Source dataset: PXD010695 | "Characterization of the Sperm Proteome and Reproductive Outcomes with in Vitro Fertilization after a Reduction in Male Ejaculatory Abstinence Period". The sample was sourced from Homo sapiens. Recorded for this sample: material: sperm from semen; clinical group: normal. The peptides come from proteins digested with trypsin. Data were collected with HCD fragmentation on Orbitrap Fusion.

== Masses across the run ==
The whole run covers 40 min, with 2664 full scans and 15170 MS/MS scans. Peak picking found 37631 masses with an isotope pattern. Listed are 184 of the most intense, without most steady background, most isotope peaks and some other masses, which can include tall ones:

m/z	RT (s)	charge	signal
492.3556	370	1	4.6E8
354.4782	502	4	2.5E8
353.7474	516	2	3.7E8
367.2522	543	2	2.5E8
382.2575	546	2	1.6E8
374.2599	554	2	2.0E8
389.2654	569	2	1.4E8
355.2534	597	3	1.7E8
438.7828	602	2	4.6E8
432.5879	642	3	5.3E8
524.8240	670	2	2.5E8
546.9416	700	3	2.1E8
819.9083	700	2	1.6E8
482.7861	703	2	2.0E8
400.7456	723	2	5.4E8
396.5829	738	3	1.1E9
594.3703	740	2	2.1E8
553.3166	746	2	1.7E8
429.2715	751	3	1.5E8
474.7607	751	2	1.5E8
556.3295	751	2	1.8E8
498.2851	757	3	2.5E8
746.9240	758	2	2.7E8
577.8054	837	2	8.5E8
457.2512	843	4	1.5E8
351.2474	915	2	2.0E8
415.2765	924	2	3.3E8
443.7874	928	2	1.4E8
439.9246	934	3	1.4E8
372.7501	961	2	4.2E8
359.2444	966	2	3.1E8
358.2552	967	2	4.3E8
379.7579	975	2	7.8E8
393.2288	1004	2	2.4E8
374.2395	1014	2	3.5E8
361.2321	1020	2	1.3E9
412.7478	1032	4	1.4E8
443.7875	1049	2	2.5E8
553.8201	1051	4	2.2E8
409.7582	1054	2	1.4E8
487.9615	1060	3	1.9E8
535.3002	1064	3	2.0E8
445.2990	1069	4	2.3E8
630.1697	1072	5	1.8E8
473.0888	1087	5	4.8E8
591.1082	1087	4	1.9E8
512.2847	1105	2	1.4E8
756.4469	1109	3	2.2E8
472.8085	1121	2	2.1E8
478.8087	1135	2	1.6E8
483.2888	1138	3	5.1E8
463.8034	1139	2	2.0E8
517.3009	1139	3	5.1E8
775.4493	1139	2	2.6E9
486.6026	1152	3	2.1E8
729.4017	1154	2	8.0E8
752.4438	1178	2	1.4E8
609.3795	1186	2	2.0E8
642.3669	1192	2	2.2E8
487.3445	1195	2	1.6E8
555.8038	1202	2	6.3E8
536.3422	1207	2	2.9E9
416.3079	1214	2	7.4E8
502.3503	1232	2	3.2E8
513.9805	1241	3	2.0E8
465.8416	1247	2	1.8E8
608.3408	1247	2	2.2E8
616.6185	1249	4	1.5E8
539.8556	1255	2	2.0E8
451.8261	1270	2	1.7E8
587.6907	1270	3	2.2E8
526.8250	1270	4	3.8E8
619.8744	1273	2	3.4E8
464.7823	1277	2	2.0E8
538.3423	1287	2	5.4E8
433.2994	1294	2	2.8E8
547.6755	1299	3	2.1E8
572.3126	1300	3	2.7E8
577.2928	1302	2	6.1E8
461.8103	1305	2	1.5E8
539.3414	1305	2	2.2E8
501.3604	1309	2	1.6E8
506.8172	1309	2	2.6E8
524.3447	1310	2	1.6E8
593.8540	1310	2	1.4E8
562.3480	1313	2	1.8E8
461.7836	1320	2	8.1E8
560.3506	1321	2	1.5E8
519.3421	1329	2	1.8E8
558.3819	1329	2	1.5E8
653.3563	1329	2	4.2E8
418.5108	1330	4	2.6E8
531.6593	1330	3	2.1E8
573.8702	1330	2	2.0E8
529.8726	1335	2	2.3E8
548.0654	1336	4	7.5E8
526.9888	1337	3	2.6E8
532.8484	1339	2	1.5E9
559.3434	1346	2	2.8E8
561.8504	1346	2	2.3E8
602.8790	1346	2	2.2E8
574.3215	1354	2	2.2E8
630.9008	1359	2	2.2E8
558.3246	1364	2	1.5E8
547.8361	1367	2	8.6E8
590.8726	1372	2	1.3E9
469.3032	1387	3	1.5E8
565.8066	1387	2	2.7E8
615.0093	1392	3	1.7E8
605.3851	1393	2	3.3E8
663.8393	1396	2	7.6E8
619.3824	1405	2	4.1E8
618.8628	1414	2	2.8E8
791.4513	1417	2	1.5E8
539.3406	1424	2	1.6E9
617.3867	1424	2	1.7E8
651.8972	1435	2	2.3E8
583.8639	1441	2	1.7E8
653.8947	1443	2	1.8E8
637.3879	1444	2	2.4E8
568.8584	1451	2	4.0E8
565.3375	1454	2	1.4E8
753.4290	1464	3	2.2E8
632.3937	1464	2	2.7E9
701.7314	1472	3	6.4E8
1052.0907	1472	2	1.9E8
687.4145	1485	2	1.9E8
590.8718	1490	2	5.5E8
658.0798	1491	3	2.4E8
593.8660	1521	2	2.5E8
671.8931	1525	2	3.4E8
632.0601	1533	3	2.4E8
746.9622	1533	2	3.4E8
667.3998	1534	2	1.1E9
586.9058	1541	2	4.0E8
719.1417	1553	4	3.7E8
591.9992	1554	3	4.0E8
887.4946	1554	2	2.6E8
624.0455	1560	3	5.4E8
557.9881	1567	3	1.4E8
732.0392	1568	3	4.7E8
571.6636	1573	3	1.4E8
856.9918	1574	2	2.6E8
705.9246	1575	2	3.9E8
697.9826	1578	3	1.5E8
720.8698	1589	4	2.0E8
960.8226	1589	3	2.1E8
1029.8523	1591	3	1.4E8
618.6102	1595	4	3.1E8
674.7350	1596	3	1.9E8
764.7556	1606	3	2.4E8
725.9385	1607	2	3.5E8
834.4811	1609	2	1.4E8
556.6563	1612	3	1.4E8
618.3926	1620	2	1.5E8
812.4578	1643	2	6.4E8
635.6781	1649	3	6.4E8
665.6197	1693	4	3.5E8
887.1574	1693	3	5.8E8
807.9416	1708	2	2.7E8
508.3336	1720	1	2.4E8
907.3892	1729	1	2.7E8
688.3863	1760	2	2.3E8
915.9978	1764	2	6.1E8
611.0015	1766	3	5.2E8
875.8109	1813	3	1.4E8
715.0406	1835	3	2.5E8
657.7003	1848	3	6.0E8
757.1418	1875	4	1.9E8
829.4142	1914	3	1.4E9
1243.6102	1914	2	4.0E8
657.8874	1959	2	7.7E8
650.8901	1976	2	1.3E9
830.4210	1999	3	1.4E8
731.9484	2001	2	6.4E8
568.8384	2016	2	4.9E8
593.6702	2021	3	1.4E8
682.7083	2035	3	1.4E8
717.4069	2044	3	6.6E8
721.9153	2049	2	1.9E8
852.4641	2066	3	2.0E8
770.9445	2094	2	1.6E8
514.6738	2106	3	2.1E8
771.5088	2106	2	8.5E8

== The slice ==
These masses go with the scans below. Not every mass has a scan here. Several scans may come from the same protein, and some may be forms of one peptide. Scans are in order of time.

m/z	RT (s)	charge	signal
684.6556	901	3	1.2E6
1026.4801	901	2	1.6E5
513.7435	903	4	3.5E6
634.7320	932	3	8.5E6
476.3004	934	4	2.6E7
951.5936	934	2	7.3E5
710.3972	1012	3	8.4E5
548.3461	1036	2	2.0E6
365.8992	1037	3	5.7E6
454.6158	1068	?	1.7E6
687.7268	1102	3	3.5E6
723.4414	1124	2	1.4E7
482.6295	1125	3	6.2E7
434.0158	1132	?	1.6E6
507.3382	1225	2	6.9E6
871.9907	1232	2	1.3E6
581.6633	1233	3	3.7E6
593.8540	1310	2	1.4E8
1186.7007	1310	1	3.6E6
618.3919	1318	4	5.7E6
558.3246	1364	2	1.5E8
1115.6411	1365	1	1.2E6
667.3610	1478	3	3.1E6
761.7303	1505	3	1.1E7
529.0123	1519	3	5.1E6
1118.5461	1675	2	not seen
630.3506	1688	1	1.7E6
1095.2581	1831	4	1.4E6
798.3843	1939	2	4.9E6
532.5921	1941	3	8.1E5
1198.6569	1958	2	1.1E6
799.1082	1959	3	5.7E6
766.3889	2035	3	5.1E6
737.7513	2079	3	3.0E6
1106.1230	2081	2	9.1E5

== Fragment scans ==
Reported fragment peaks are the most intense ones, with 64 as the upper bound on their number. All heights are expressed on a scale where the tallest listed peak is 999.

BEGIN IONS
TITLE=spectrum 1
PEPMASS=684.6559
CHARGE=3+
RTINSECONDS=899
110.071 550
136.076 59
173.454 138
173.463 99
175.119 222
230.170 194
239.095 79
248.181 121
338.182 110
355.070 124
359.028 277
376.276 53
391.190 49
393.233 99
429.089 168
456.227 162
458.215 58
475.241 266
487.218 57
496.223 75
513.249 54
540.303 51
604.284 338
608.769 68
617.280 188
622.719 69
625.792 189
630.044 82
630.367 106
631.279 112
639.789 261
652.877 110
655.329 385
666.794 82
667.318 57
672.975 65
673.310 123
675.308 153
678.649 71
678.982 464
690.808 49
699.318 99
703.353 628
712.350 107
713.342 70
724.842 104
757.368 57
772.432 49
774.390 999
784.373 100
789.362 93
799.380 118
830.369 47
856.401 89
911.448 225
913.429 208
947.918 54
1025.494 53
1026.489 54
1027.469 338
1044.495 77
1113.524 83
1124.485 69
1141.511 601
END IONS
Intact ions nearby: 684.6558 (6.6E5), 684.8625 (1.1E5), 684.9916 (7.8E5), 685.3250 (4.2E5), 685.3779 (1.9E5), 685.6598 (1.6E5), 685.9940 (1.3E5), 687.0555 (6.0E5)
Annotation:
m/z 110.07: imm. H
m/z 136.08: imm. Y
m/z 175.12: y1
m/z 230.17: tag ion
m/z 338.18: y2
m/z 393.23: b1
m/z 456.23: y7²⁺
m/z 458.22: y3-NH3
m/z 475.24: y3
m/z 513.25: y8²⁺
m/z 540.30: b2
m/z 604.28: y4
m/z 631.28: b10-NH3²⁺
m/z 639.79: b10²⁺
m/z 655.33: b3
m/z 666.79: b11-NH3²⁺
m/z 675.31: b11²⁺
m/z 678.65: p-H2O³⁺
m/z 678.98: p-NH3³⁺
m/z 690.81: y13-NH3²⁺
m/z 699.32: y13²⁺
m/z 703.35: y5
m/z 712.35: b4
m/z 724.84: b12²⁺
m/z 757.37: y6-NH3
m/z 774.39: y6
m/z 789.36: b13²⁺
m/z 799.38: b5
m/z 830.37: y15²⁺
m/z 856.40: b6
m/z 911.45: y7
m/z 913.43: b7
m/z 1025.49: y8
m/z 1026.49: y8 isotope
m/z 1027.47: b8
m/z 1124.49: b9-NH3
m/z 1141.51: b9
Leading candidate: (+229.16)-YFDGSGGNNHAVEHYR
How sure: 0.99
Other possibilities: nothing close
From: Ubiquitin carboxyl-terminal hydrolase 5 (USP5, P45974)

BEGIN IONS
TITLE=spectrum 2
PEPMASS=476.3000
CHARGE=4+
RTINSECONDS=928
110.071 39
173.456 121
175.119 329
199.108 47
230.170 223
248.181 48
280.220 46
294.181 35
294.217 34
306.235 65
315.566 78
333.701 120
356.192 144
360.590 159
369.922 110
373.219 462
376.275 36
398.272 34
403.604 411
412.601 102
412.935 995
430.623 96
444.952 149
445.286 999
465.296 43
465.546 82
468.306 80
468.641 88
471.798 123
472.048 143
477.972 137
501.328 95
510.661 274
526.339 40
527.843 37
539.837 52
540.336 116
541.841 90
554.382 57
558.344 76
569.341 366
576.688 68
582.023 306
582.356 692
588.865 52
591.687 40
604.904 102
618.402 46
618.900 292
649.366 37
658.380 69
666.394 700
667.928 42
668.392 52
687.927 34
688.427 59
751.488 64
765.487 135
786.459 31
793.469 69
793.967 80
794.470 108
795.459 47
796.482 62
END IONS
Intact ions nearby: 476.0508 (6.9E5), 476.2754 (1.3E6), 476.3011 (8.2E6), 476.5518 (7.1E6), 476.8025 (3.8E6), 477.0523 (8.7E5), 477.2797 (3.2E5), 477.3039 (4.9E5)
Annotation:
m/z 175.12: y1
m/z 199.11: internal-PT
m/z 230.17: tag ion
m/z 294.18: internal-PPV
m/z 294.22: b1²⁺
m/z 315.57: b2³⁺
m/z 333.70: y6²⁺
m/z 356.19: y3-NH3
m/z 369.92: b3³⁺
m/z 373.22: y3
m/z 412.94: b4³⁺
m/z 445.29: b5³⁺
m/z 471.80: p-H2O⁴⁺
m/z 472.05: p-NH3⁴⁺
m/z 510.66: b7³⁺
m/z 554.38: b3²⁺
m/z 569.34: y5
m/z 576.69: b9³⁺
m/z 618.90: b4²⁺
m/z 649.37: y6-NH3
m/z 658.38: y9²⁺
m/z 666.39: y6
m/z 765.49: b7²⁺
Leading candidate: (+229.16)-K(+229.16)K(+229.16)YEPPVPTR
How sure: 0.99
Other possibilities: nothing close
From: 26S proteasome regulatory subunit 4 (PSMC1, P62191)

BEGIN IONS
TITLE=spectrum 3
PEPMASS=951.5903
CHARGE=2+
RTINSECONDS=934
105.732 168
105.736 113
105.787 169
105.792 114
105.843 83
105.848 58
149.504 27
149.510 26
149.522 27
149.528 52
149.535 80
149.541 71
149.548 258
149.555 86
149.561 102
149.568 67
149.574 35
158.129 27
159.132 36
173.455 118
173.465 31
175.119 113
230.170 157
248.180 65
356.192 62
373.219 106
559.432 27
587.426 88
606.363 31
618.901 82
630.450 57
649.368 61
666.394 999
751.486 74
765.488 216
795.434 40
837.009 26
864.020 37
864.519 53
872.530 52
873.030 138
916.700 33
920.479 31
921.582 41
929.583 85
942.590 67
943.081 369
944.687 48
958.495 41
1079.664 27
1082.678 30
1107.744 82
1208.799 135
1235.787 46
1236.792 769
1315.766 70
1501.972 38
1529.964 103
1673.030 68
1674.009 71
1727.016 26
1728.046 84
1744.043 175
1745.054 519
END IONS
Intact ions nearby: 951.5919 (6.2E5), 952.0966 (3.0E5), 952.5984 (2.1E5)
Same neutral mass as scan 2, in a different charge state and at about the same time. Recurring here: scan 2's b7²⁺, y1, y3 and y6.
Annotation:
m/z 175.12: y1
m/z 230.17: tag ion
m/z 356.19: y3-NH3
m/z 373.22: y3
m/z 559.43: a1
m/z 587.43: b1
m/z 649.37: y6-NH3
m/z 666.39: y6
m/z 765.49: b7²⁺
m/z 795.43: y7
m/z 916.70: a2
m/z 942.59: p-H2O²⁺
m/z 943.08: p-NH3²⁺
m/z 944.69: b2
m/z 958.50: y8
m/z 1107.74: b3
m/z 1208.80: a4
m/z 1236.79: b4
m/z 1315.77: y9
m/z 1501.97: a7
m/z 1529.96: b7
m/z 1728.05: b9
Leading candidate: (+229.16)-K(+229.16)K(+229.16)YEPPVPTR
How sure: 0.99
Other possibilities: nothing close
From: 26S proteasome regulatory subunit 4 (PSMC1, P62191)

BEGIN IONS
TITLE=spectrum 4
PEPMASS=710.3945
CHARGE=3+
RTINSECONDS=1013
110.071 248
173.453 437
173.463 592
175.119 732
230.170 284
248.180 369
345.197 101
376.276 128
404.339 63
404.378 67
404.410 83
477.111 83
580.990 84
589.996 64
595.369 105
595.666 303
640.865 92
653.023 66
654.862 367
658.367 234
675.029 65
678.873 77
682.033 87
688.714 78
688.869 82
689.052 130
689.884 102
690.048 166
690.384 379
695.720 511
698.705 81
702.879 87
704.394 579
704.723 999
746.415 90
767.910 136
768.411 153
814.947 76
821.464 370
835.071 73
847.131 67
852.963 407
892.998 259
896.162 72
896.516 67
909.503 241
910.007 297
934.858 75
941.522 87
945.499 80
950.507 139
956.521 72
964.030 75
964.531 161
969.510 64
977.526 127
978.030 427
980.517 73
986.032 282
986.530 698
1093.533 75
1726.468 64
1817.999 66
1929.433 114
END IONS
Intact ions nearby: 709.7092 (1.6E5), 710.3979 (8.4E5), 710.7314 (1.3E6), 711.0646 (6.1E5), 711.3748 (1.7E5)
Annotation: -
Leading candidate: no reliable match

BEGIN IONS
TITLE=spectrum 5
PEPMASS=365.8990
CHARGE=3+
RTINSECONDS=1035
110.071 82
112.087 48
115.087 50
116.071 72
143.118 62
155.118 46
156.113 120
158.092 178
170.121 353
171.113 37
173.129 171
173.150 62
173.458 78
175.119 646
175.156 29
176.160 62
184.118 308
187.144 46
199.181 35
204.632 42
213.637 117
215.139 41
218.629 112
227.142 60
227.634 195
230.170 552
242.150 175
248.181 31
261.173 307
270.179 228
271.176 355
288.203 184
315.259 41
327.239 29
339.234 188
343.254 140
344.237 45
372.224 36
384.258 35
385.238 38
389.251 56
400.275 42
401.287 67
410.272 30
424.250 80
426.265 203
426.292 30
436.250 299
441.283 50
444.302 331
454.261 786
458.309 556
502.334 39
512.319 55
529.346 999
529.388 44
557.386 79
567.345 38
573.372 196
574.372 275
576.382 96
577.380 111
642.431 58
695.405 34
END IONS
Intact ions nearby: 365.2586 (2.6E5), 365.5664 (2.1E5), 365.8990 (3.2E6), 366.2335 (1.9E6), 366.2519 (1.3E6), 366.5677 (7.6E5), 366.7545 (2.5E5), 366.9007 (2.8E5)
Annotation:
m/z 110.07: imm. H
m/z 112.09: imm. R-NH3
m/z 143.12: internal-GI-CO
m/z 158.09: y1-NH3
m/z 171.11: internal-GI
m/z 175.12: y1
m/z 184.12: b1²⁺
m/z 218.63: b2-H2O²⁺
m/z 227.63: b2²⁺
m/z 230.17: tag ion
m/z 242.15: internal-IAG
m/z 271.18: y2-NH3
m/z 288.20: y2
m/z 339.23: a1
m/z 384.26: y3-NH3
m/z 401.29: y3
m/z 426.27: a2
m/z 436.25: b2-H2O
m/z 441.28: y4-NH3
m/z 454.26: b2
m/z 458.31: y4
m/z 512.32: y5-NH3
m/z 529.35: y5
m/z 567.35: b3
m/z 642.43: y6
m/z 695.41: b5
Leading candidate: (+229.16)-HSIAGIIR
How sure: 0.99
Other possibilities: nothing close
From: Tyrosine-protein kinase Fer (FER, P16591)

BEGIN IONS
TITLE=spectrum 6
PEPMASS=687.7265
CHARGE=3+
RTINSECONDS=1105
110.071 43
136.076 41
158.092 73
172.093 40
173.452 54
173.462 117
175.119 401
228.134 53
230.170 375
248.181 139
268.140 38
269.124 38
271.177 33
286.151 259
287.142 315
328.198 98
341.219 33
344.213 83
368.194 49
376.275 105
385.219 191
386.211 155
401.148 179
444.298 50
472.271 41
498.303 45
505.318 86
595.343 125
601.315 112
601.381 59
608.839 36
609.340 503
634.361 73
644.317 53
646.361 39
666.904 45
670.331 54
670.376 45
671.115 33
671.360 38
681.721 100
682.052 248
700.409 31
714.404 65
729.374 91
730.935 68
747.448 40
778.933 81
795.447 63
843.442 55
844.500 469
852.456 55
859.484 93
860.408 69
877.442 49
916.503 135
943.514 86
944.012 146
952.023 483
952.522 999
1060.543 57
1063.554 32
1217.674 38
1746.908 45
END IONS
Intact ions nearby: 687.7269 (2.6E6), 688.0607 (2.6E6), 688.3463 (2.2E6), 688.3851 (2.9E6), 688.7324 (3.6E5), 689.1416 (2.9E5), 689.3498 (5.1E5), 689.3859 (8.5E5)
Annotation:
m/z 230.17: tag ion
m/z 344.21: b1
m/z 376.28: y1
m/z 472.27: b2
m/z 505.32: y2
m/z 601.32: b3
m/z 601.38: y6²⁺
m/z 609.34: b6²⁺
m/z 634.36: y3
m/z 666.90: y7²⁺
m/z 681.72: p-H2O³⁺
m/z 682.05: p-NH3³⁺
m/z 714.40: b8²⁺
m/z 729.37: b4
m/z 730.94: y8²⁺
m/z 747.45: y4
m/z 778.93: b9²⁺
m/z 795.45: y9²⁺
m/z 843.44: b10²⁺
m/z 844.50: y5
m/z 859.48: y10²⁺
m/z 860.41: b5
m/z 1217.67: b6
Leading candidate: (+229.16)-NQEQMK(+229.16)PLEEK(+229.16)
How sure: 0.99
Other possibilities: nothing close
From: 26S proteasome regulatory subunit 4 (PSMC1, P62191)

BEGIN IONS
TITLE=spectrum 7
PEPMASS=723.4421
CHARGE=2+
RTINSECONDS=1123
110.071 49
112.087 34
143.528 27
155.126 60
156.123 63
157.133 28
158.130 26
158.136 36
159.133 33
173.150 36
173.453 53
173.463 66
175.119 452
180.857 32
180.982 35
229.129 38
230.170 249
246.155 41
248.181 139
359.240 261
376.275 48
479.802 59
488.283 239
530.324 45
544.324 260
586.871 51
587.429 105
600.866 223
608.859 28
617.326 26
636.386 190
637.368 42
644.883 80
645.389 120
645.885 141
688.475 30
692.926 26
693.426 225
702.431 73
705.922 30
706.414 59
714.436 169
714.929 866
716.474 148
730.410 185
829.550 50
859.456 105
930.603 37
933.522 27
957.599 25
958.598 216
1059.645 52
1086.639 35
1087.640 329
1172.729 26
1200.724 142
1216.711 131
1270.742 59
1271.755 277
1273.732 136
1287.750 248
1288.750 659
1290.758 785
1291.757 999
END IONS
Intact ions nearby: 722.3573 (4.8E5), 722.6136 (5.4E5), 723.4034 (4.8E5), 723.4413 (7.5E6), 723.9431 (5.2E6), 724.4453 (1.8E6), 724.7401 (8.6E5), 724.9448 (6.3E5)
Annotation:
m/z 112.09: imm. R-NH3
m/z 175.12: y1
m/z 229.13: y2-NH3
m/z 230.17: tag ion
m/z 246.16: y2
m/z 359.24: y3
m/z 479.80: b4²⁺
m/z 488.28: y4
m/z 544.32: b5²⁺
m/z 587.43: b1
m/z 600.87: b6²⁺
m/z 617.33: y5
m/z 636.39: b7²⁺
m/z 688.48: a2
m/z 714.44: p-H2O²⁺
m/z 714.93: p-NH3²⁺
m/z 716.47: b2
m/z 730.41: y6
m/z 829.55: b3
m/z 859.46: y7
m/z 930.60: a4
m/z 958.60: b4
m/z 1059.65: a5
m/z 1087.64: b5
m/z 1172.73: a6
m/z 1200.72: b6
m/z 1271.76: b7
Leading candidate: (+229.16)-K(+229.16)ELEEIAR
How sure: 0.99
Other possibilities: nothing close
From: NADH-cytochrome b5 reductase 2 (CYB5R2, Q6BCY4)

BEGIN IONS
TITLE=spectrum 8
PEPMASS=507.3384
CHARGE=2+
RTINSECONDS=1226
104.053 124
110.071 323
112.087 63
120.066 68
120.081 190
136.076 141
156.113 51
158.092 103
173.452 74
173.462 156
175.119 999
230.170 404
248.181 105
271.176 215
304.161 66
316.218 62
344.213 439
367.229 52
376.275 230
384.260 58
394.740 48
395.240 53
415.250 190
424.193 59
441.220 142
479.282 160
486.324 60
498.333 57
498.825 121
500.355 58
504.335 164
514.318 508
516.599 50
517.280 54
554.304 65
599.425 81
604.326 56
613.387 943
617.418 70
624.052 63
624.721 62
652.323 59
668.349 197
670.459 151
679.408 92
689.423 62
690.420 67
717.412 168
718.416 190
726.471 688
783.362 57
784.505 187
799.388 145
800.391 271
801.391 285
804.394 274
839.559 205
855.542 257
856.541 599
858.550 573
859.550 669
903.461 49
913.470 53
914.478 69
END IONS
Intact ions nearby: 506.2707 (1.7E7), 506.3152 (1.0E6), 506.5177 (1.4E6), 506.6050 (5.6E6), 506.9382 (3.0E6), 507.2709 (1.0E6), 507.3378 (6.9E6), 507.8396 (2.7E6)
Annotation:
m/z 112.09: imm. R-NH3
m/z 158.09: y1-NH3
m/z 175.12: y1
m/z 230.17: tag ion
m/z 271.18: y2-NH3
m/z 316.22: a1
m/z 344.21: b1
m/z 384.26: y3-NH3
m/z 415.25: b2
m/z 486.32: a3
m/z 498.33: p-H2O²⁺
m/z 498.83: p-NH3²⁺
m/z 500.36: y4
m/z 514.32: b3
m/z 599.43: y5
m/z 613.39: b4
m/z 670.46: y6
m/z 726.47: b5
m/z 839.56: b6
Leading candidate: (+229.16)-NAVVILR
How sure: 0.99
Other possibilities: nothing close
From: UPF0728 protein C10orf53 (C10orf53, Q8N6V4)
Probable co-eluting peptide: (+229.16)-NYPIMNLHER/3 at m/z 505.94, with y2 304.16, y3 441.22, y4 554.30, b3 604.33, y5 668.35, b4 717.41, y6 799.39

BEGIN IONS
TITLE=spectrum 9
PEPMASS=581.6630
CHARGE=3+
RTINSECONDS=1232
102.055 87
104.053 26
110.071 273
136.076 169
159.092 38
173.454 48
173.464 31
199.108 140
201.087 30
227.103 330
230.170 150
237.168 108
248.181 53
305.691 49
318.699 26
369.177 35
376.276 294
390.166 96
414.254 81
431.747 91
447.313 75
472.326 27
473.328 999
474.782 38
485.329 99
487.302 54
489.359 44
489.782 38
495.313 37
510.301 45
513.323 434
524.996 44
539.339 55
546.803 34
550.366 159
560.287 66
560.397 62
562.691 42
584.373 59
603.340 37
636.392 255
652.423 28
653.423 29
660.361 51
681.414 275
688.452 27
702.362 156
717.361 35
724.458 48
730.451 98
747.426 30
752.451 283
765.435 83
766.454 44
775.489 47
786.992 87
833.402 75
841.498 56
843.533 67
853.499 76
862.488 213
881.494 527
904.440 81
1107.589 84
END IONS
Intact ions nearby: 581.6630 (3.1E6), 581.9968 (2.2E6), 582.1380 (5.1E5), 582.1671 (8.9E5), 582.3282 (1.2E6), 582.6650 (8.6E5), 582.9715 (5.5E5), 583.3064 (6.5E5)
Annotation:
m/z 102.06: imm. E
m/z 136.08: imm. Y
m/z 199.11: internal-EP-CO
m/z 201.09: internal-AE
m/z 227.10: internal-EP
m/z 230.17: tag ion
m/z 237.17: y2²⁺
m/z 318.70: y3²⁺
m/z 369.18: internal-PAAE
m/z 376.28: y1
m/z 390.17: internal-PEY
m/z 414.25: b2
m/z 431.75: y5²⁺
m/z 473.33: y2
m/z 485.33: a3
m/z 495.31: b3-H2O
m/z 513.32: b3
m/z 636.39: y3
m/z 653.42: a5
m/z 681.41: b5
m/z 724.46: a6
m/z 747.43: y4-H2O
m/z 752.45: b6
m/z 765.44: y4
m/z 853.50: a7
m/z 862.49: y5
m/z 881.49: b7
m/z 1107.59: b9
Leading candidate: (+229.16)-PSVPAAEPEYPK(+229.16)
How sure: 0.99
Other possibilities: nothing close
From: Adenylate kinase 2, mitochondrial (AK2, P54819)

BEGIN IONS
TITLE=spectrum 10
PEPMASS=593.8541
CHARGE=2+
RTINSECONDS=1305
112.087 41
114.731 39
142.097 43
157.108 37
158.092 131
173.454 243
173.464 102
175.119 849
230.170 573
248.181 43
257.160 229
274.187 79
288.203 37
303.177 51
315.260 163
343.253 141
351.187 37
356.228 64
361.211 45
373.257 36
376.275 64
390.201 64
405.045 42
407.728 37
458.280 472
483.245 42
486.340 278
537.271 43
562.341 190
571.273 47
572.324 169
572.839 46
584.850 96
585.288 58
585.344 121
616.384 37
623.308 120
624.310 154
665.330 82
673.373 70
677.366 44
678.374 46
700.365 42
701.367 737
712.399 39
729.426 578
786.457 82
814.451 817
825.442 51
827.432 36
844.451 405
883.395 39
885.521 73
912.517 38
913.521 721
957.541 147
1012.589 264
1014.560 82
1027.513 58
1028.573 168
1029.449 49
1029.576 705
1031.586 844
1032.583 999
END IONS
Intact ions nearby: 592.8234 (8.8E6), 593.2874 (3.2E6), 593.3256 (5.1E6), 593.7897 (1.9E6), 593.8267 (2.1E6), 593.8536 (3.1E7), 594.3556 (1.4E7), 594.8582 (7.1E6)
Annotation:
m/z 112.09: imm. R-NH3
m/z 157.11: y1-H2O
m/z 158.09: y1-NH3
m/z 175.12: y1
m/z 230.17: tag ion
m/z 257.16: y2-NH3
m/z 274.19: y2
m/z 315.26: a1
m/z 343.25: b1
m/z 356.23: y3-NH3
m/z 373.26: y3
m/z 458.28: b2
m/z 486.34: y4
m/z 572.32: b3
m/z 584.85: p-H2O²⁺
m/z 585.34: p-NH3²⁺
m/z 673.37: a4
m/z 701.37: b4
m/z 712.40: y6-NH3
m/z 729.43: y6
m/z 786.46: a5
m/z 814.45: b5
m/z 827.43: y7-NH3
m/z 844.45: y7
m/z 885.52: a6
m/z 913.52: b6
m/z 1012.59: b7
Leading candidate: (+229.16)-IDNELVVR
How sure: 0.99
Other possibilities: nothing close
From: NADH-cytochrome b5 reductase 2 (CYB5R2, Q6BCY4)

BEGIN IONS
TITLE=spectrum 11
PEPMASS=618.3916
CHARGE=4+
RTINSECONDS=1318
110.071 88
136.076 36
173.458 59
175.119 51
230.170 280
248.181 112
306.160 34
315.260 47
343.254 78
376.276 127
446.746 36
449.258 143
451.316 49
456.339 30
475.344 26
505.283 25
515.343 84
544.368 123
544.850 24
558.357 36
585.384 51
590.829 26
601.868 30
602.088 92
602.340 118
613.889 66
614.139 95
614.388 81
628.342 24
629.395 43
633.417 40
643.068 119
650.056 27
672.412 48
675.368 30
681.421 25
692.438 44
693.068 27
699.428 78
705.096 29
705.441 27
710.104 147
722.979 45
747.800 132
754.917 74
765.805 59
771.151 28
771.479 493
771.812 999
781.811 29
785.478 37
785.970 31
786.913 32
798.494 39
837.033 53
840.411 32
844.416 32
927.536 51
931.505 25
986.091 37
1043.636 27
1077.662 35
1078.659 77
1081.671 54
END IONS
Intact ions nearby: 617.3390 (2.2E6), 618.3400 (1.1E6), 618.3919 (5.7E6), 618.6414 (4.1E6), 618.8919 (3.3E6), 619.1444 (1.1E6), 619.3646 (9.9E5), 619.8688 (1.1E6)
Annotation:
m/z 230.17: tag ion
m/z 315.26: a1
m/z 343.25: b1
m/z 376.28: y1
m/z 451.32: y4²⁺
m/z 456.34: b2
m/z 515.34: y8³⁺
m/z 544.37: y3
m/z 558.36: y9³⁺
m/z 585.38: b3
m/z 613.89: p-H2O⁴⁺
m/z 614.14: p-NH3⁴⁺
m/z 614.39: p-NH3⁴⁺ isotope
m/z 629.40: y11³⁺
m/z 643.07: b11³⁺
m/z 672.41: y12³⁺
m/z 681.42: b4-H2O
m/z 692.44: b8²⁺
m/z 699.43: b4
m/z 710.10: y13³⁺
m/z 722.98: y7²⁺
m/z 798.49: b5
m/z 837.03: y9²⁺
m/z 927.54: b6
Leading candidate: (+229.16)-ILENVEVK(+229.16)GEK(+229.16)PAK(+229.16)
How sure: 0.99
Other possibilities: nothing close
From: Peptidyl-prolyl cis-trans isomerase D (PPID, Q08752)

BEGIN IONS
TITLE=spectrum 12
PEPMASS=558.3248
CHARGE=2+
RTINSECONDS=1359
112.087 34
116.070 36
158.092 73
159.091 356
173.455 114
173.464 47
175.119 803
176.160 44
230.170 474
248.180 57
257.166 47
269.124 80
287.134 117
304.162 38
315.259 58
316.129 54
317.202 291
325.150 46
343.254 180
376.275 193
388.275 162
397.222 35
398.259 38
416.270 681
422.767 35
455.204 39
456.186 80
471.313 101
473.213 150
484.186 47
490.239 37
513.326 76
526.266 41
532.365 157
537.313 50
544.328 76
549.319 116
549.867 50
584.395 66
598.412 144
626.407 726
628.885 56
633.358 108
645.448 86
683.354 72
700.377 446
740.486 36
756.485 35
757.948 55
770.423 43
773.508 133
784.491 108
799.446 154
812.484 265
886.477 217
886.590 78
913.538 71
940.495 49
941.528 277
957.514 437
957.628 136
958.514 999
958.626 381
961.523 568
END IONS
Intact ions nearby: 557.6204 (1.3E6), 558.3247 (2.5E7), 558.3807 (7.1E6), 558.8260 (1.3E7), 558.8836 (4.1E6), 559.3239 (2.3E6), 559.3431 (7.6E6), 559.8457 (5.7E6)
Annotation:
m/z 112.09: imm. R-NH3
m/z 158.09: y1-NH3
m/z 159.09: imm. W
m/z 175.12: y1
m/z 230.17: tag ion
m/z 287.13: y2-NH3
m/z 304.16: y2
m/z 316.13: internal-WE
m/z 317.20: b1
m/z 388.28: a2
m/z 397.22: internal-PIW
m/z 398.26: b2-H2O
m/z 416.27: b2
m/z 473.21: y3-NH3
m/z 490.24: y3
m/z 513.33: b3
m/z 526.27: internal-PIWE
m/z 549.32: p-H2O²⁺
m/z 598.41: a4
m/z 626.41: b4
m/z 683.35: y5-NH3
m/z 700.38: y5
m/z 784.49: a5
m/z 799.45: y6
m/z 812.48: b5
m/z 913.54: a6
m/z 941.53: b6
Leading candidate: (+229.16)-SVPIWER
How sure: 0.99
Other possibilities: nothing close
From: Sulfotransferase 2B1 (SULT2B1, O00204) (or a close relative)

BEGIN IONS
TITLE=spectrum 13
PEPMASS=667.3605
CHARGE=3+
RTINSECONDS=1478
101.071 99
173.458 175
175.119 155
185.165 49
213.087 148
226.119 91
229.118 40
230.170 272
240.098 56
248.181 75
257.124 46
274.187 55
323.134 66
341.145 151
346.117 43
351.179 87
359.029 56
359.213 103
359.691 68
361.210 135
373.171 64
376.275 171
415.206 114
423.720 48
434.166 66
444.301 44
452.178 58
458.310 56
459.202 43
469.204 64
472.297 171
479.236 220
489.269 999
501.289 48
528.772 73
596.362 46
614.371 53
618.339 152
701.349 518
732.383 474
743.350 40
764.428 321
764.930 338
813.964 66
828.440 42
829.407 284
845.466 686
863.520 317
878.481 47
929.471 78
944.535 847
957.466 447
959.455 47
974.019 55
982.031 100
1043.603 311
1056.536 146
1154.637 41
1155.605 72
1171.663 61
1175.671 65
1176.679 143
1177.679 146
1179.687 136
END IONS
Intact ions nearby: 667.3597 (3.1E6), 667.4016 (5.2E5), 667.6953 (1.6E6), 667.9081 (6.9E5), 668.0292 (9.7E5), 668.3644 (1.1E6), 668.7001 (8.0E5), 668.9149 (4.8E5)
Annotation:
m/z 101.07: imm. Q
m/z 175.12: y1
m/z 213.09: internal-PD
m/z 226.12: internal-QP
m/z 230.17: tag ion
m/z 257.12: internal-QQ
m/z 274.19: y2
m/z 341.15: internal-QPD
m/z 346.12: internal-NC(+57.02)A
m/z 361.21: b1
m/z 458.31: y4
m/z 459.20: internal-INC(+57.02)A
m/z 469.20: internal-QPDQ
m/z 489.27: b2
m/z 618.34: y5
m/z 701.35: b4
m/z 732.38: y6
m/z 828.44: y7-NH3
m/z 829.41: b5
m/z 845.47: y7
m/z 929.47: a6
m/z 944.54: y8
m/z 957.47: b6
m/z 1043.60: y9
m/z 1056.54: b7
m/z 1154.64: y10-NH3
m/z 1155.61: b8
m/z 1171.66: y10
Leading candidate: (+229.16)-MQPDQQVVINC(+57.02)AIVR
How sure: 0.99
Other possibilities: nothing close
From: Vasodilator-stimulated phosphoprotein (VASP, P50552)

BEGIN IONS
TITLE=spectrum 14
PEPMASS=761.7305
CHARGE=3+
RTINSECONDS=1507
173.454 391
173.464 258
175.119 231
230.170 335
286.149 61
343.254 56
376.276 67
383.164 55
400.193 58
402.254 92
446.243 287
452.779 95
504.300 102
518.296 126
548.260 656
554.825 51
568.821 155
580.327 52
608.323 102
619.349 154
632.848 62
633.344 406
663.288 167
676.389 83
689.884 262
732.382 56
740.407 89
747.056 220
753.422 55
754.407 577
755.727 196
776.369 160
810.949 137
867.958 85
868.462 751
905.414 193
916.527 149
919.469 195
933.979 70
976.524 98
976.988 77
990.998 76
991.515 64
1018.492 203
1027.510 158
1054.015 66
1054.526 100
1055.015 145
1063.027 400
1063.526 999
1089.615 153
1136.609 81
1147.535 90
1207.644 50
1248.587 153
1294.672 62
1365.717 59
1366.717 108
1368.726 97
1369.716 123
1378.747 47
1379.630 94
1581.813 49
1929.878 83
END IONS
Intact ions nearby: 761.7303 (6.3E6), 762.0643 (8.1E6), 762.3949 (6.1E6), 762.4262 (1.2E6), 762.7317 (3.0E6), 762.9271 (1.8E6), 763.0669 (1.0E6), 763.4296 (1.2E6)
Annotation:
m/z 175.12: y1
m/z 230.17: tag ion
m/z 286.15: y2-NH3
m/z 400.19: y3-NH3
m/z 402.25: b3²⁺
m/z 446.24: b2
m/z 452.78: b4²⁺
m/z 518.30: b5²⁺
m/z 548.26: y4
m/z 568.82: b6²⁺
m/z 633.34: b7²⁺
m/z 663.29: y5
m/z 689.88: b8²⁺
m/z 754.41: b9²⁺
m/z 755.73: p-H2O³⁺
m/z 776.37: y6
m/z 810.95: b10²⁺
m/z 868.46: b11²⁺
m/z 905.41: y7
m/z 919.47: y13²⁺
m/z 933.98: b12²⁺
m/z 976.99: y14²⁺
m/z 991.00: b13²⁺
m/z 1018.49: y8
m/z 1147.54: y9
m/z 1248.59: y10
m/z 1379.63: y11
Leading candidate: (+229.16)-TDK(+229.16)TMTELEIDMNQR
How sure: 0.99
Other possibilities: nothing close
From: Ubiquitin carboxyl-terminal hydrolase 5 (USP5, P45974)

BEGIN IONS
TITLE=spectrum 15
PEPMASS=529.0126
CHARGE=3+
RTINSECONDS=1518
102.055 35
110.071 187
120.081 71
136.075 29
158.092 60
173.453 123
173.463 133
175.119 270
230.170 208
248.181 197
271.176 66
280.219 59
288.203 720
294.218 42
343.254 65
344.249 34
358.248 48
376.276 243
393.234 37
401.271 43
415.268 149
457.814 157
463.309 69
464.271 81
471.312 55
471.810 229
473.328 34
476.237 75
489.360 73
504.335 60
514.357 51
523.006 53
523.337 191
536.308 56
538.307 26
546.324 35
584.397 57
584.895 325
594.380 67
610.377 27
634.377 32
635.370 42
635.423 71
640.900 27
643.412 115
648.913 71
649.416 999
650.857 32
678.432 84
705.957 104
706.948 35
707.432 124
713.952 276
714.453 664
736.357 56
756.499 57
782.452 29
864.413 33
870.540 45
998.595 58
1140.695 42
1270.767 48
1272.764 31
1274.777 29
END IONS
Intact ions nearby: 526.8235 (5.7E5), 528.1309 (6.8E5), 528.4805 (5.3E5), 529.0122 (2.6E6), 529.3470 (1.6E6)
Annotation:
m/z 102.06: imm. E
m/z 158.09: y1-NH3
m/z 175.12: y1
m/z 230.17: tag ion
m/z 271.18: y2-NH3
m/z 288.20: y2
m/z 294.22: b1²⁺
m/z 358.25: b2²⁺
m/z 415.27: b3²⁺
m/z 471.81: b4²⁺
m/z 523.01: p-H2O³⁺
m/z 523.34: p-NH3³⁺
m/z 584.90: b6²⁺
m/z 640.90: b7-NH3²⁺
m/z 643.41: y5
m/z 649.42: b7²⁺
m/z 705.96: b8²⁺
m/z 756.50: y6
m/z 870.54: y7
m/z 998.60: y8
Leading candidate: (+229.16)-K(+229.16)QNLLLELR
How sure: 0.99
Other possibilities: nothing close
From: BBSome complex member BBS2 (BBS2, Q9BXC9)

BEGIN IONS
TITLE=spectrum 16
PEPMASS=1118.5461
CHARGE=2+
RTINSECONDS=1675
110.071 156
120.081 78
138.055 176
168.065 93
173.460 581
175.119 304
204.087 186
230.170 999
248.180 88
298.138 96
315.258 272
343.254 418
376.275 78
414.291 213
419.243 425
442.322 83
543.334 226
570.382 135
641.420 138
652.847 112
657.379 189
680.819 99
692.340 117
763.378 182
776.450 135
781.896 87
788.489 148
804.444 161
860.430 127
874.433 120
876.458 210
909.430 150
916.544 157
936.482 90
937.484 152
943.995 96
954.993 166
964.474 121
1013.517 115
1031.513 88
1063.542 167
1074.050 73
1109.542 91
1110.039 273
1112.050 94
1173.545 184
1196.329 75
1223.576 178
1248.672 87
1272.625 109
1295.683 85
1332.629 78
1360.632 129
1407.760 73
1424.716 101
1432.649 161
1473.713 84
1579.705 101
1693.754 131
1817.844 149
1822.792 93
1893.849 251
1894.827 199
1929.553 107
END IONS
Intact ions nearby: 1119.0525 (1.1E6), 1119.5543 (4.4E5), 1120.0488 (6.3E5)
Annotation:
m/z 110.07: imm. H
m/z 120.08: imm. F
m/z 175.12: y1
m/z 230.17: tag ion
m/z 315.26: a1
m/z 343.25: b1
m/z 414.29: b2
m/z 419.24: y3
m/z 543.33: b3
m/z 657.38: b4
m/z 680.82: b9²⁺
m/z 692.34: y6
m/z 763.38: y7
m/z 776.45: a5
m/z 804.44: b5
m/z 876.46: y8
m/z 909.43: b14²⁺
m/z 936.48: a6
m/z 964.47: b6
m/z 1013.52: y9
m/z 1063.54: b7
m/z 1109.54: p-H2O²⁺
m/z 1110.04: p-NH3²⁺
m/z 1173.55: y10
m/z 1223.58: b8
m/z 1272.63: y11
m/z 1332.63: a9
m/z 1360.63: b9
m/z 1432.65: y12
m/z 1473.71: b10
m/z 1579.71: y13
m/z 1693.75: y14
m/z 1817.84: b14
m/z 1822.79: y15
m/z 1893.85: y16
Leading candidate: (+229.16)-LAENFC(+57.02)VC(+57.02)HLATGDMLR
How sure: 0.99
Other possibilities: nothing close
From: Adenylate kinase 2, mitochondrial (AK2, P54819)

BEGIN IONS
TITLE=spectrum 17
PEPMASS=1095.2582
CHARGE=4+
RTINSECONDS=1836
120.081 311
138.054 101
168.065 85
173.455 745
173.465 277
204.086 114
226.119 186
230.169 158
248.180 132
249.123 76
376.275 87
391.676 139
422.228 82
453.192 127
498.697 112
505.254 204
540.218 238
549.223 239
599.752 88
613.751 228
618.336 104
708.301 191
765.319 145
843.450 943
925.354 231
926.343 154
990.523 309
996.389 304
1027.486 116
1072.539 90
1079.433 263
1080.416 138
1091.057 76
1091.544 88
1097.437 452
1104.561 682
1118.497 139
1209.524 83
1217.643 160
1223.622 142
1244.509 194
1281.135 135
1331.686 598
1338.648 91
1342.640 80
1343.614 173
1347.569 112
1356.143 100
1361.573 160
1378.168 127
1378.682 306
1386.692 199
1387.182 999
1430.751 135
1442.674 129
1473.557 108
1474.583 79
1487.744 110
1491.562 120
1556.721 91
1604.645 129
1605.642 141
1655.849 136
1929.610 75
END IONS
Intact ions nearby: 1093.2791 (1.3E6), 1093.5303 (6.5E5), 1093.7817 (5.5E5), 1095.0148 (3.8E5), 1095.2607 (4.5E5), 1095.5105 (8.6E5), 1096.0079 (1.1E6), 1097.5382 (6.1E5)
Annotation:
m/z 120.08: imm. F
m/z 226.12: internal-PQ
m/z 230.17: tag ion
m/z 249.12: internal-TF
m/z 422.23: y7²⁺
m/z 505.25: y4
m/z 618.34: y5
m/z 708.30: b4
m/z 765.32: b5
m/z 843.45: y7
m/z 925.35: b6
m/z 990.52: y8
m/z 996.39: b7
m/z 1079.43: b8-H2O
m/z 1097.44: b8
m/z 1104.56: y9
m/z 1209.52: b17²⁺
m/z 1217.64: y10
m/z 1223.62: y19²⁺
m/z 1244.51: b9
m/z 1281.14: y20²⁺
m/z 1331.69: y11
m/z 1338.65: y21²⁺
m/z 1361.57: b20²⁺
m/z 1378.17: y22-H2O²⁺
m/z 1378.68: y22-NH3²⁺
m/z 1387.18: y22²⁺
m/z 1430.75: y12
m/z 1473.56: b11-H2O
m/z 1491.56: b11
m/z 1604.65: b12
m/z 1605.64: b12 isotope
m/z 1655.85: y14
Leading candidate: (+229.16)-C(+57.02)C(+57.02)SAGC(+57.02)ATFC(+57.02)SLPN(+0.98)DK(+229.16)EGSC(+57.02)PQVNINFPQLGLC(+57.02)R isolated at M+1
How sure: 0.90
Other possibilities: nothing close
From: WAP four-disulfide core domain protein 2 (WFDC2, Q14508)

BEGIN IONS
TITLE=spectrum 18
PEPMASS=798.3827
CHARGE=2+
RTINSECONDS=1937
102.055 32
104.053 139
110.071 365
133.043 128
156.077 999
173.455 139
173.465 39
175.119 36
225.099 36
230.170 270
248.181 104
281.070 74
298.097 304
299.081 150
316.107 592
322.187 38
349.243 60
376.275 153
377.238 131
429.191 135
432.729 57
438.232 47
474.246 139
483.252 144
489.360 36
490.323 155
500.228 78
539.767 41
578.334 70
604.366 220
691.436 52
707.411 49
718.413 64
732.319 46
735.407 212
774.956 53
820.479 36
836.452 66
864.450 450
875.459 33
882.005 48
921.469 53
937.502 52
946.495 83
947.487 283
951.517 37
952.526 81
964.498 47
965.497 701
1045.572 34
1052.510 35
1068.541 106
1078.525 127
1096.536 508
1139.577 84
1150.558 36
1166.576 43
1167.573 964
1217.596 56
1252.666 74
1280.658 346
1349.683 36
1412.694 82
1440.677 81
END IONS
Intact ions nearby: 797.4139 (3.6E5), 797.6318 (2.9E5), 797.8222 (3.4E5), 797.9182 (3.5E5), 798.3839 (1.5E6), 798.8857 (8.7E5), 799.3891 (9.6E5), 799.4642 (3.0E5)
Annotation:
m/z 102.06: imm. E
m/z 104.05: imm. M
m/z 110.07: imm. H
m/z 133.04: imm. C(cam)
m/z 156.08: y1
m/z 230.17: tag ion
m/z 298.10: y2-H2O
m/z 316.11: y2
m/z 349.24: a1
m/z 377.24: b1
m/z 429.19: y3
m/z 490.32: b2
m/z 500.23: y4
m/z 604.37: b3
m/z 707.41: a4
m/z 732.32: y6
m/z 735.41: b4
m/z 836.45: a5
m/z 864.45: b5
m/z 937.50: a6
m/z 947.49: b6-H2O
m/z 965.50: b6
m/z 1068.54: a7
m/z 1078.53: b7-H2O
m/z 1096.54: b7
m/z 1139.58: a8
m/z 1150.56: b8-NH3
m/z 1167.57: b8
m/z 1252.67: a9
m/z 1280.66: b9
m/z 1412.69: a10
m/z 1440.68: b10
Leading candidate: (+229.16)-FLNMETMALC(+57.02)H
How sure: 0.99
Other possibilities: nothing close
From: Calcineurin B homologous protein 3 (TESC, Q96BS2)

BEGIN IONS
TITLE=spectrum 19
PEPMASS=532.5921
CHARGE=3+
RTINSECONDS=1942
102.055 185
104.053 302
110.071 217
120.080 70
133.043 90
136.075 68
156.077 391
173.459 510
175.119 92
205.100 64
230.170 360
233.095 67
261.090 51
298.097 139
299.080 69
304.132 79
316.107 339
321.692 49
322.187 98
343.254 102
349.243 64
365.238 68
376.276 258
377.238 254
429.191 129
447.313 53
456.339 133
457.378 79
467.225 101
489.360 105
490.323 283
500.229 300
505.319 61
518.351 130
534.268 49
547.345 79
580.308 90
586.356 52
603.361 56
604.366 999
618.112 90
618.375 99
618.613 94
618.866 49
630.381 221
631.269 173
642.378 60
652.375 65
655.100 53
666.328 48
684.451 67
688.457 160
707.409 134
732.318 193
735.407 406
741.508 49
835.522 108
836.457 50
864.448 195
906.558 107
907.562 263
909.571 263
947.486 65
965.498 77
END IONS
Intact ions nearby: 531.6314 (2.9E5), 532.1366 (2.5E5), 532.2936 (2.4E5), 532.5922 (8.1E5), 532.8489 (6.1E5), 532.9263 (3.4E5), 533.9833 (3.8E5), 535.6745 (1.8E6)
The same neutral mass as scan 18, in a different charge state and at about the same time. The peaks in common include that scan's b4, b5, b6, y1, y2, y3, y4 and y6.
Annotation:
m/z 102.06: imm. E
m/z 104.05: imm. M
m/z 110.07: imm. H
m/z 120.08: imm. F
m/z 133.04: imm. C(cam)
m/z 156.08: y1
m/z 205.10: internal-TM-CO
m/z 230.17: tag ion
m/z 233.10: internal-TM
m/z 261.09: internal-ME
m/z 298.10: y2-H2O
m/z 304.13: internal-TMA
m/z 316.11: y2
m/z 349.24: a1
m/z 377.24: b1
m/z 429.19: y3
m/z 490.32: b2
m/z 500.23: y4
m/z 586.36: b3-H2O
m/z 604.37: b3
m/z 631.27: y5
m/z 707.41: a4
m/z 732.32: y6
m/z 735.41: b4
m/z 836.46: a5
m/z 864.45: b5
m/z 947.49: b6-H2O
m/z 965.50: b6
Leading candidate: (+229.16)-FLNMETMALC(+57.02)H
How sure: 0.99
Other possibilities: nothing close
From: Calcineurin B homologous protein 3 (TESC, Q96BS2)

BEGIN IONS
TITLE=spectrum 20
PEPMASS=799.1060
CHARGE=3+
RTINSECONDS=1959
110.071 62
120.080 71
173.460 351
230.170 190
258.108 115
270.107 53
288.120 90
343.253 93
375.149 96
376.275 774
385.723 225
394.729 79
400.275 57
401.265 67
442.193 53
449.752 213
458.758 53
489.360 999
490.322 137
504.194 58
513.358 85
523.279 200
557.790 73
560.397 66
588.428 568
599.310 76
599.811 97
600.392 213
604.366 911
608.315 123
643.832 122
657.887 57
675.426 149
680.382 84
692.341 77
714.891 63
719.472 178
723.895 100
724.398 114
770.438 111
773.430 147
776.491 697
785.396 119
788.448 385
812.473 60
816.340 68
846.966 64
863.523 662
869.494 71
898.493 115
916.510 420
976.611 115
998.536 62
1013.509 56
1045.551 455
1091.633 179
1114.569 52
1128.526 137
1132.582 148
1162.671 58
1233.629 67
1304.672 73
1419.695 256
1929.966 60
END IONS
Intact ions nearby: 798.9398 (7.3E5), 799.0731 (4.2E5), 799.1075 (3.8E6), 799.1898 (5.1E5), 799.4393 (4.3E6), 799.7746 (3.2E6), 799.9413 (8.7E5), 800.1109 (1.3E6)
Annotation:
m/z 120.08: imm. F
m/z 230.17: tag ion
m/z 258.11: internal-QE
m/z 270.11: internal-TAD-H2O
m/z 288.12: internal-TAD
m/z 343.25: b1
m/z 375.15: internal-STAD
m/z 376.28: y1
m/z 442.19: internal-PSQE
m/z 489.36: y2
m/z 490.32: b2
m/z 588.43: y3
m/z 604.37: b3
m/z 719.47: y4
m/z 770.44: b5-H2O
m/z 776.49: y5
m/z 788.45: b5
m/z 863.52: y6
m/z 898.49: b6-H2O
m/z 916.51: b6
m/z 976.61: y7
m/z 1045.55: b7
m/z 1091.63: y8
m/z 1114.57: b8-H2O
m/z 1132.58: b8
m/z 1162.67: y9
m/z 1233.63: b9
m/z 1304.67: b10
m/z 1419.70: b11
Leading candidate: (+229.16)-IFNPSQESTADLSGMVLK(+229.16)
How sure: 0.99
Other possibilities: nothing close
From: Lamin tail domain-containing protein 2 (LMNTD2, Q8IXW0)

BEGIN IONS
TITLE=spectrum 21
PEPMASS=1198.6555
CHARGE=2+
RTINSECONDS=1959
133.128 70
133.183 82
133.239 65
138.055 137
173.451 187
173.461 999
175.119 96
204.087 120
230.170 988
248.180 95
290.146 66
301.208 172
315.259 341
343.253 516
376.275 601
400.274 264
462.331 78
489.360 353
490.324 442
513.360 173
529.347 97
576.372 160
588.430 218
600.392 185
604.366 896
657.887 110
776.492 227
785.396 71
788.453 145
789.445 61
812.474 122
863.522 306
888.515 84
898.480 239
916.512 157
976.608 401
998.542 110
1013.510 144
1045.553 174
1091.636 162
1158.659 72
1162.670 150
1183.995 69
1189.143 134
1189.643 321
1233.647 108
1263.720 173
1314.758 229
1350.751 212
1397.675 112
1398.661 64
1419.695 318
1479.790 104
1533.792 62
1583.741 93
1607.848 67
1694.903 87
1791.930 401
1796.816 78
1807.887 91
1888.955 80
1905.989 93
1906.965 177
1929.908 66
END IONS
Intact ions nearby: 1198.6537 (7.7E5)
Annotation:
m/z 230.17: tag ion
m/z 315.26: a1
m/z 343.25: b1
m/z 376.28: y1
m/z 462.33: a2
m/z 489.36: y2
m/z 490.32: b2
m/z 576.37: a3
m/z 588.43: y3
m/z 604.37: b3
m/z 776.49: y5
m/z 788.45: b5
m/z 863.52: y6
m/z 888.52: a6
m/z 916.51: b6
m/z 976.61: y7
m/z 1045.55: b7
m/z 1091.64: y8
m/z 1162.67: y9
m/z 1189.14: p-H2O²⁺
m/z 1189.64: p-NH3²⁺
m/z 1233.65: b9
m/z 1263.72: y10
m/z 1350.75: y11
m/z 1419.70: b11
m/z 1479.79: y12
m/z 1607.85: y13
m/z 1694.90: y14
m/z 1791.93: y15
m/z 1807.89: b15
m/z 1888.96: b16-H2O
m/z 1905.99: y16
m/z 1906.97: b16
Leading candidate: (+229.16)-IFNPSQESTADLSGMVLK(+229.16) isolated at M+1
How sure: 0.99
Other possibilities: nothing close
From: Lamin tail domain-containing protein 2 (LMNTD2, Q8IXW0)

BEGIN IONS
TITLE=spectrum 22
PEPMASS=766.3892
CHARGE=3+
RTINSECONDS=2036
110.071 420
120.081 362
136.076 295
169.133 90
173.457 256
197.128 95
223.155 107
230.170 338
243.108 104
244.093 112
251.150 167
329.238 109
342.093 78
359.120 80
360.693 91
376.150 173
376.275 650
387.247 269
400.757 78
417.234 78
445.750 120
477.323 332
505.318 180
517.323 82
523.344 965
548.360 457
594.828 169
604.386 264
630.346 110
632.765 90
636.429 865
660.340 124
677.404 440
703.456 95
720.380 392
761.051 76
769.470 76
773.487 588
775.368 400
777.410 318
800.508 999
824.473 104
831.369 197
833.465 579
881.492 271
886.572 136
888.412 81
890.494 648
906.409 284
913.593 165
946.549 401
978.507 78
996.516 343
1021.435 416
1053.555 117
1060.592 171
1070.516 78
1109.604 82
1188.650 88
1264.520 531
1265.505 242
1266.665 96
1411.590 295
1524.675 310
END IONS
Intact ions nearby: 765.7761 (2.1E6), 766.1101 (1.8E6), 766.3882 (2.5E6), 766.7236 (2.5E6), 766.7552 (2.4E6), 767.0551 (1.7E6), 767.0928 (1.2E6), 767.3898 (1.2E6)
Annotation:
m/z 110.07: imm. H
m/z 120.08: imm. F
m/z 223.16: internal-LH-CO
m/z 230.17: tag ion
m/z 244.09: internal-DQ
m/z 251.15: internal-LH
m/z 329.24: b1
m/z 359.12: internal-DQD
m/z 376.28: y1
m/z 387.25: y4²⁺
m/z 517.32: y6²⁺
m/z 523.34: y2
m/z 636.43: y3
m/z 660.34: b4
m/z 773.49: y4
m/z 775.37: b5
m/z 831.37: b12²⁺
m/z 886.57: y5
m/z 906.41: b6
m/z 1021.44: b7
m/z 1264.52: b9
m/z 1411.59: b10
m/z 1524.68: b11
Leading candidate: (+229.16)-VSEDDMDQDFLHLFK(+229.16)
How sure: 0.99
Other possibilities: nothing close
From: Calpain-11 (CAPN11, Q9UMQ6)
Probable co-eluting peptide: (+229.16)-QNASFLYETVLPVVEK(+229.16)/3 at m/z 765.77, with y2 505.32, y3 604.39, y4 703.46, b5 777.41, y5 800.51, b6 890.49, y6 913.59, b7 1053.56

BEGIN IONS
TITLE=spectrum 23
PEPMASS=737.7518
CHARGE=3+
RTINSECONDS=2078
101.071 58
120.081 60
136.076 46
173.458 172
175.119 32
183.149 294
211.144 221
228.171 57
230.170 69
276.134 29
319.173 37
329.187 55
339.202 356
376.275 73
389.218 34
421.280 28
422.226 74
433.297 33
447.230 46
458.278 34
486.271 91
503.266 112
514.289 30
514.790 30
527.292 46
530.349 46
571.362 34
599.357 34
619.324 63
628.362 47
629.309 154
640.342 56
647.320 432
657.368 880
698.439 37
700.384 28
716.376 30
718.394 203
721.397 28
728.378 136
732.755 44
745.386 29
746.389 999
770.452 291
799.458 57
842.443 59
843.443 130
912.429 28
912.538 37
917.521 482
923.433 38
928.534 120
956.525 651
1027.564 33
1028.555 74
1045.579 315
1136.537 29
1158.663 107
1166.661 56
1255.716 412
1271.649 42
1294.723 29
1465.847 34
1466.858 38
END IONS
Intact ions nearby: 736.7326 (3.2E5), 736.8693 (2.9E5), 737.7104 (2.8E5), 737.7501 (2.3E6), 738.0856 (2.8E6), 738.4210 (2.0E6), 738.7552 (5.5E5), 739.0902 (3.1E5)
Annotation:
m/z 101.07: imm. Q
m/z 120.08: imm. F
m/z 175.12: y1
m/z 183.15: internal-PL-CO
m/z 211.14: internal-PL
m/z 230.17: tag ion
m/z 276.13: internal-QF
m/z 319.17: y3
m/z 329.19: y6²⁺
m/z 339.20: internal-PLQ
m/z 389.22: internal-LQF
m/z 421.28: internal-PLPL
m/z 447.23: y4
m/z 486.27: internal-PLQF
m/z 503.27: b3
m/z 514.29: y9-H2O²⁺
m/z 514.79: y9-H2O²⁺ isotope
m/z 599.36: internal-PLQFL
m/z 619.32: a5
m/z 628.36: y11²⁺
m/z 629.31: b5-H2O
m/z 640.34: y6-NH3
m/z 647.32: b5
m/z 657.37: y6
m/z 718.39: a6
m/z 728.38: b6-H2O
m/z 746.39: b6
m/z 770.45: y7
m/z 843.44: b7
m/z 917.52: y8
m/z 928.53: a8
m/z 956.53: b8
m/z 1027.56: y9-H2O
m/z 1028.56: y9-NH3
m/z 1045.58: y9
m/z 1158.66: y10
m/z 1166.66: b10
m/z 1255.72: y11
m/z 1294.72: b11
m/z 1465.85: y13
m/z 1466.86: y13 isotope
Leading candidate: (+229.16)-ASDGSVPLPLQFLPLQSGR
How sure: 0.99
Other possibilities: nothing close
From: Cilia- and flagella-associated protein 47 (CFAP47, Q6ZTR5)

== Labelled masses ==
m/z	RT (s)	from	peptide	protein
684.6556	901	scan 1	(+229.16)-YFDGSGGNNHAVEHYR	USP5
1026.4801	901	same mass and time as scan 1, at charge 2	(+229.16)-YFDGSGGNNHAVEHYR	USP5
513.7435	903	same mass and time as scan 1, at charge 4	(+229.16)-YFDGSGGNNHAVEHYR	USP5
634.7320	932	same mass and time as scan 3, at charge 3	(+229.16)-K(+229.16)K(+229.16)YEPPVPTR	PSMC1
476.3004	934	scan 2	(+229.16)-K(+229.16)K(+229.16)YEPPVPTR	PSMC1
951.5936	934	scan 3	(+229.16)-K(+229.16)K(+229.16)YEPPVPTR	PSMC1
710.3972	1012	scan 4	not assigned	-
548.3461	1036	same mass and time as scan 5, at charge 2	(+229.16)-HSIAGIIR	FER
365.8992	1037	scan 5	(+229.16)-HSIAGIIR	FER
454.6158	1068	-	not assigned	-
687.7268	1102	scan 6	(+229.16)-NQEQMK(+229.16)PLEEK(+229.16)	PSMC1
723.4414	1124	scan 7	(+229.16)-K(+229.16)ELEEIAR	CYB5R2
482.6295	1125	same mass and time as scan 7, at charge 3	(+229.16)-K(+229.16)ELEEIAR	CYB5R2
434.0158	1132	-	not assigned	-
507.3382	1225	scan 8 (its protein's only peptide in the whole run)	(+229.16)-NAVVILR	C10orf53 (rests on one peptide)
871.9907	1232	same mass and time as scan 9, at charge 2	(+229.16)-PSVPAAEPEYPK(+229.16)	AK2
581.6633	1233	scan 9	(+229.16)-PSVPAAEPEYPK(+229.16)	AK2
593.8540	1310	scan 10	(+229.16)-IDNELVVR	CYB5R2
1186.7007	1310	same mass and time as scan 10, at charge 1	(+229.16)-IDNELVVR	CYB5R2
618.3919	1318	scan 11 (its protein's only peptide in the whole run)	(+229.16)-ILENVEVK(+229.16)GEK(+229.16)PAK(+229.16)	PPID (rests on one peptide)
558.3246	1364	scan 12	(+229.16)-SVPIWER	SULT2B1 (or a close relative)
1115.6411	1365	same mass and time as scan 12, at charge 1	(+229.16)-SVPIWER	SULT2B1 (or a close relative)
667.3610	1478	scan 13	(+229.16)-MQPDQQVVINC(+57.02)AIVR	VASP
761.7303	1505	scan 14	(+229.16)-TDK(+229.16)TMTELEIDMNQR	USP5
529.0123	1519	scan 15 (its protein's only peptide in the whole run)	(+229.16)-K(+229.16)QNLLLELR	BBS2 (rests on one peptide)
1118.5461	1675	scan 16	(+229.16)-LAENFC(+57.02)VC(+57.02)HLATGDMLR	AK2
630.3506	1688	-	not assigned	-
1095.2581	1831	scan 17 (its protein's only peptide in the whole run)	(+229.16)-C(+57.02)C(+57.02)SAGC(+57.02)ATFC(+57.02)SLPN(+0.98)DK(+229.16)EGSC(+57.02)PQVNINFPQLGLC(+57.02)R isolated at M+1	WFDC2 (rests on one peptide)
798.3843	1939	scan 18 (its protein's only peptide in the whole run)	(+229.16)-FLNMETMALC(+57.02)H	TESC (rests on one peptide)
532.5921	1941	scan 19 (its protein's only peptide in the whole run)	(+229.16)-FLNMETMALC(+57.02)H	TESC (rests on one peptide)
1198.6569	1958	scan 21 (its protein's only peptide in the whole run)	(+229.16)-IFNPSQESTADLSGMVLK(+229.16) isolated at M+1	LMNTD2 (rests on one peptide)
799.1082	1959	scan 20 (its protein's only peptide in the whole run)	(+229.16)-IFNPSQESTADLSGMVLK(+229.16)	LMNTD2 (rests on one peptide)
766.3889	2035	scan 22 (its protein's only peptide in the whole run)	(+229.16)-VSEDDMDQDFLHLFK(+229.16)	CAPN11 (rests on one peptide)
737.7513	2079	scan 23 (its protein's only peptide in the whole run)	(+229.16)-ASDGSVPLPLQFLPLQSGR	CFAP47 (rests on one peptide)
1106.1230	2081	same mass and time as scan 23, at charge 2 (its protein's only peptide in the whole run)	(+229.16)-ASDGSVPLPLQFLPLQSGR	CFAP47 (rests on one peptide)

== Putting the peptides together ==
- Scans 1 and 14: 2 peptides of Ubiquitin carboxyl-terminal hydrolase 5 (USP5, P45974). These scans cover residues 223-238 and 289-303 of its 858 residues.
- Scans 2, 3 and 6: 2 peptides of 26S proteasome regulatory subunit 4 (PSMC1, P62191). These scans cover residues 23-32 and 81-91 of its 440 residues.
- Scans 7 and 10: 2 peptides of NADH-cytochrome b5 reductase 2 (CYB5R2, Q6BCY4). These scans cover residues 60-67 and 195-202 of its 276 residues.
- Scans 9 and 16: 2 peptides of Adenylate kinase 2, mitochondrial (AK2, P54819). These scans cover residues 3-14 and 35-51 of its 239 residues.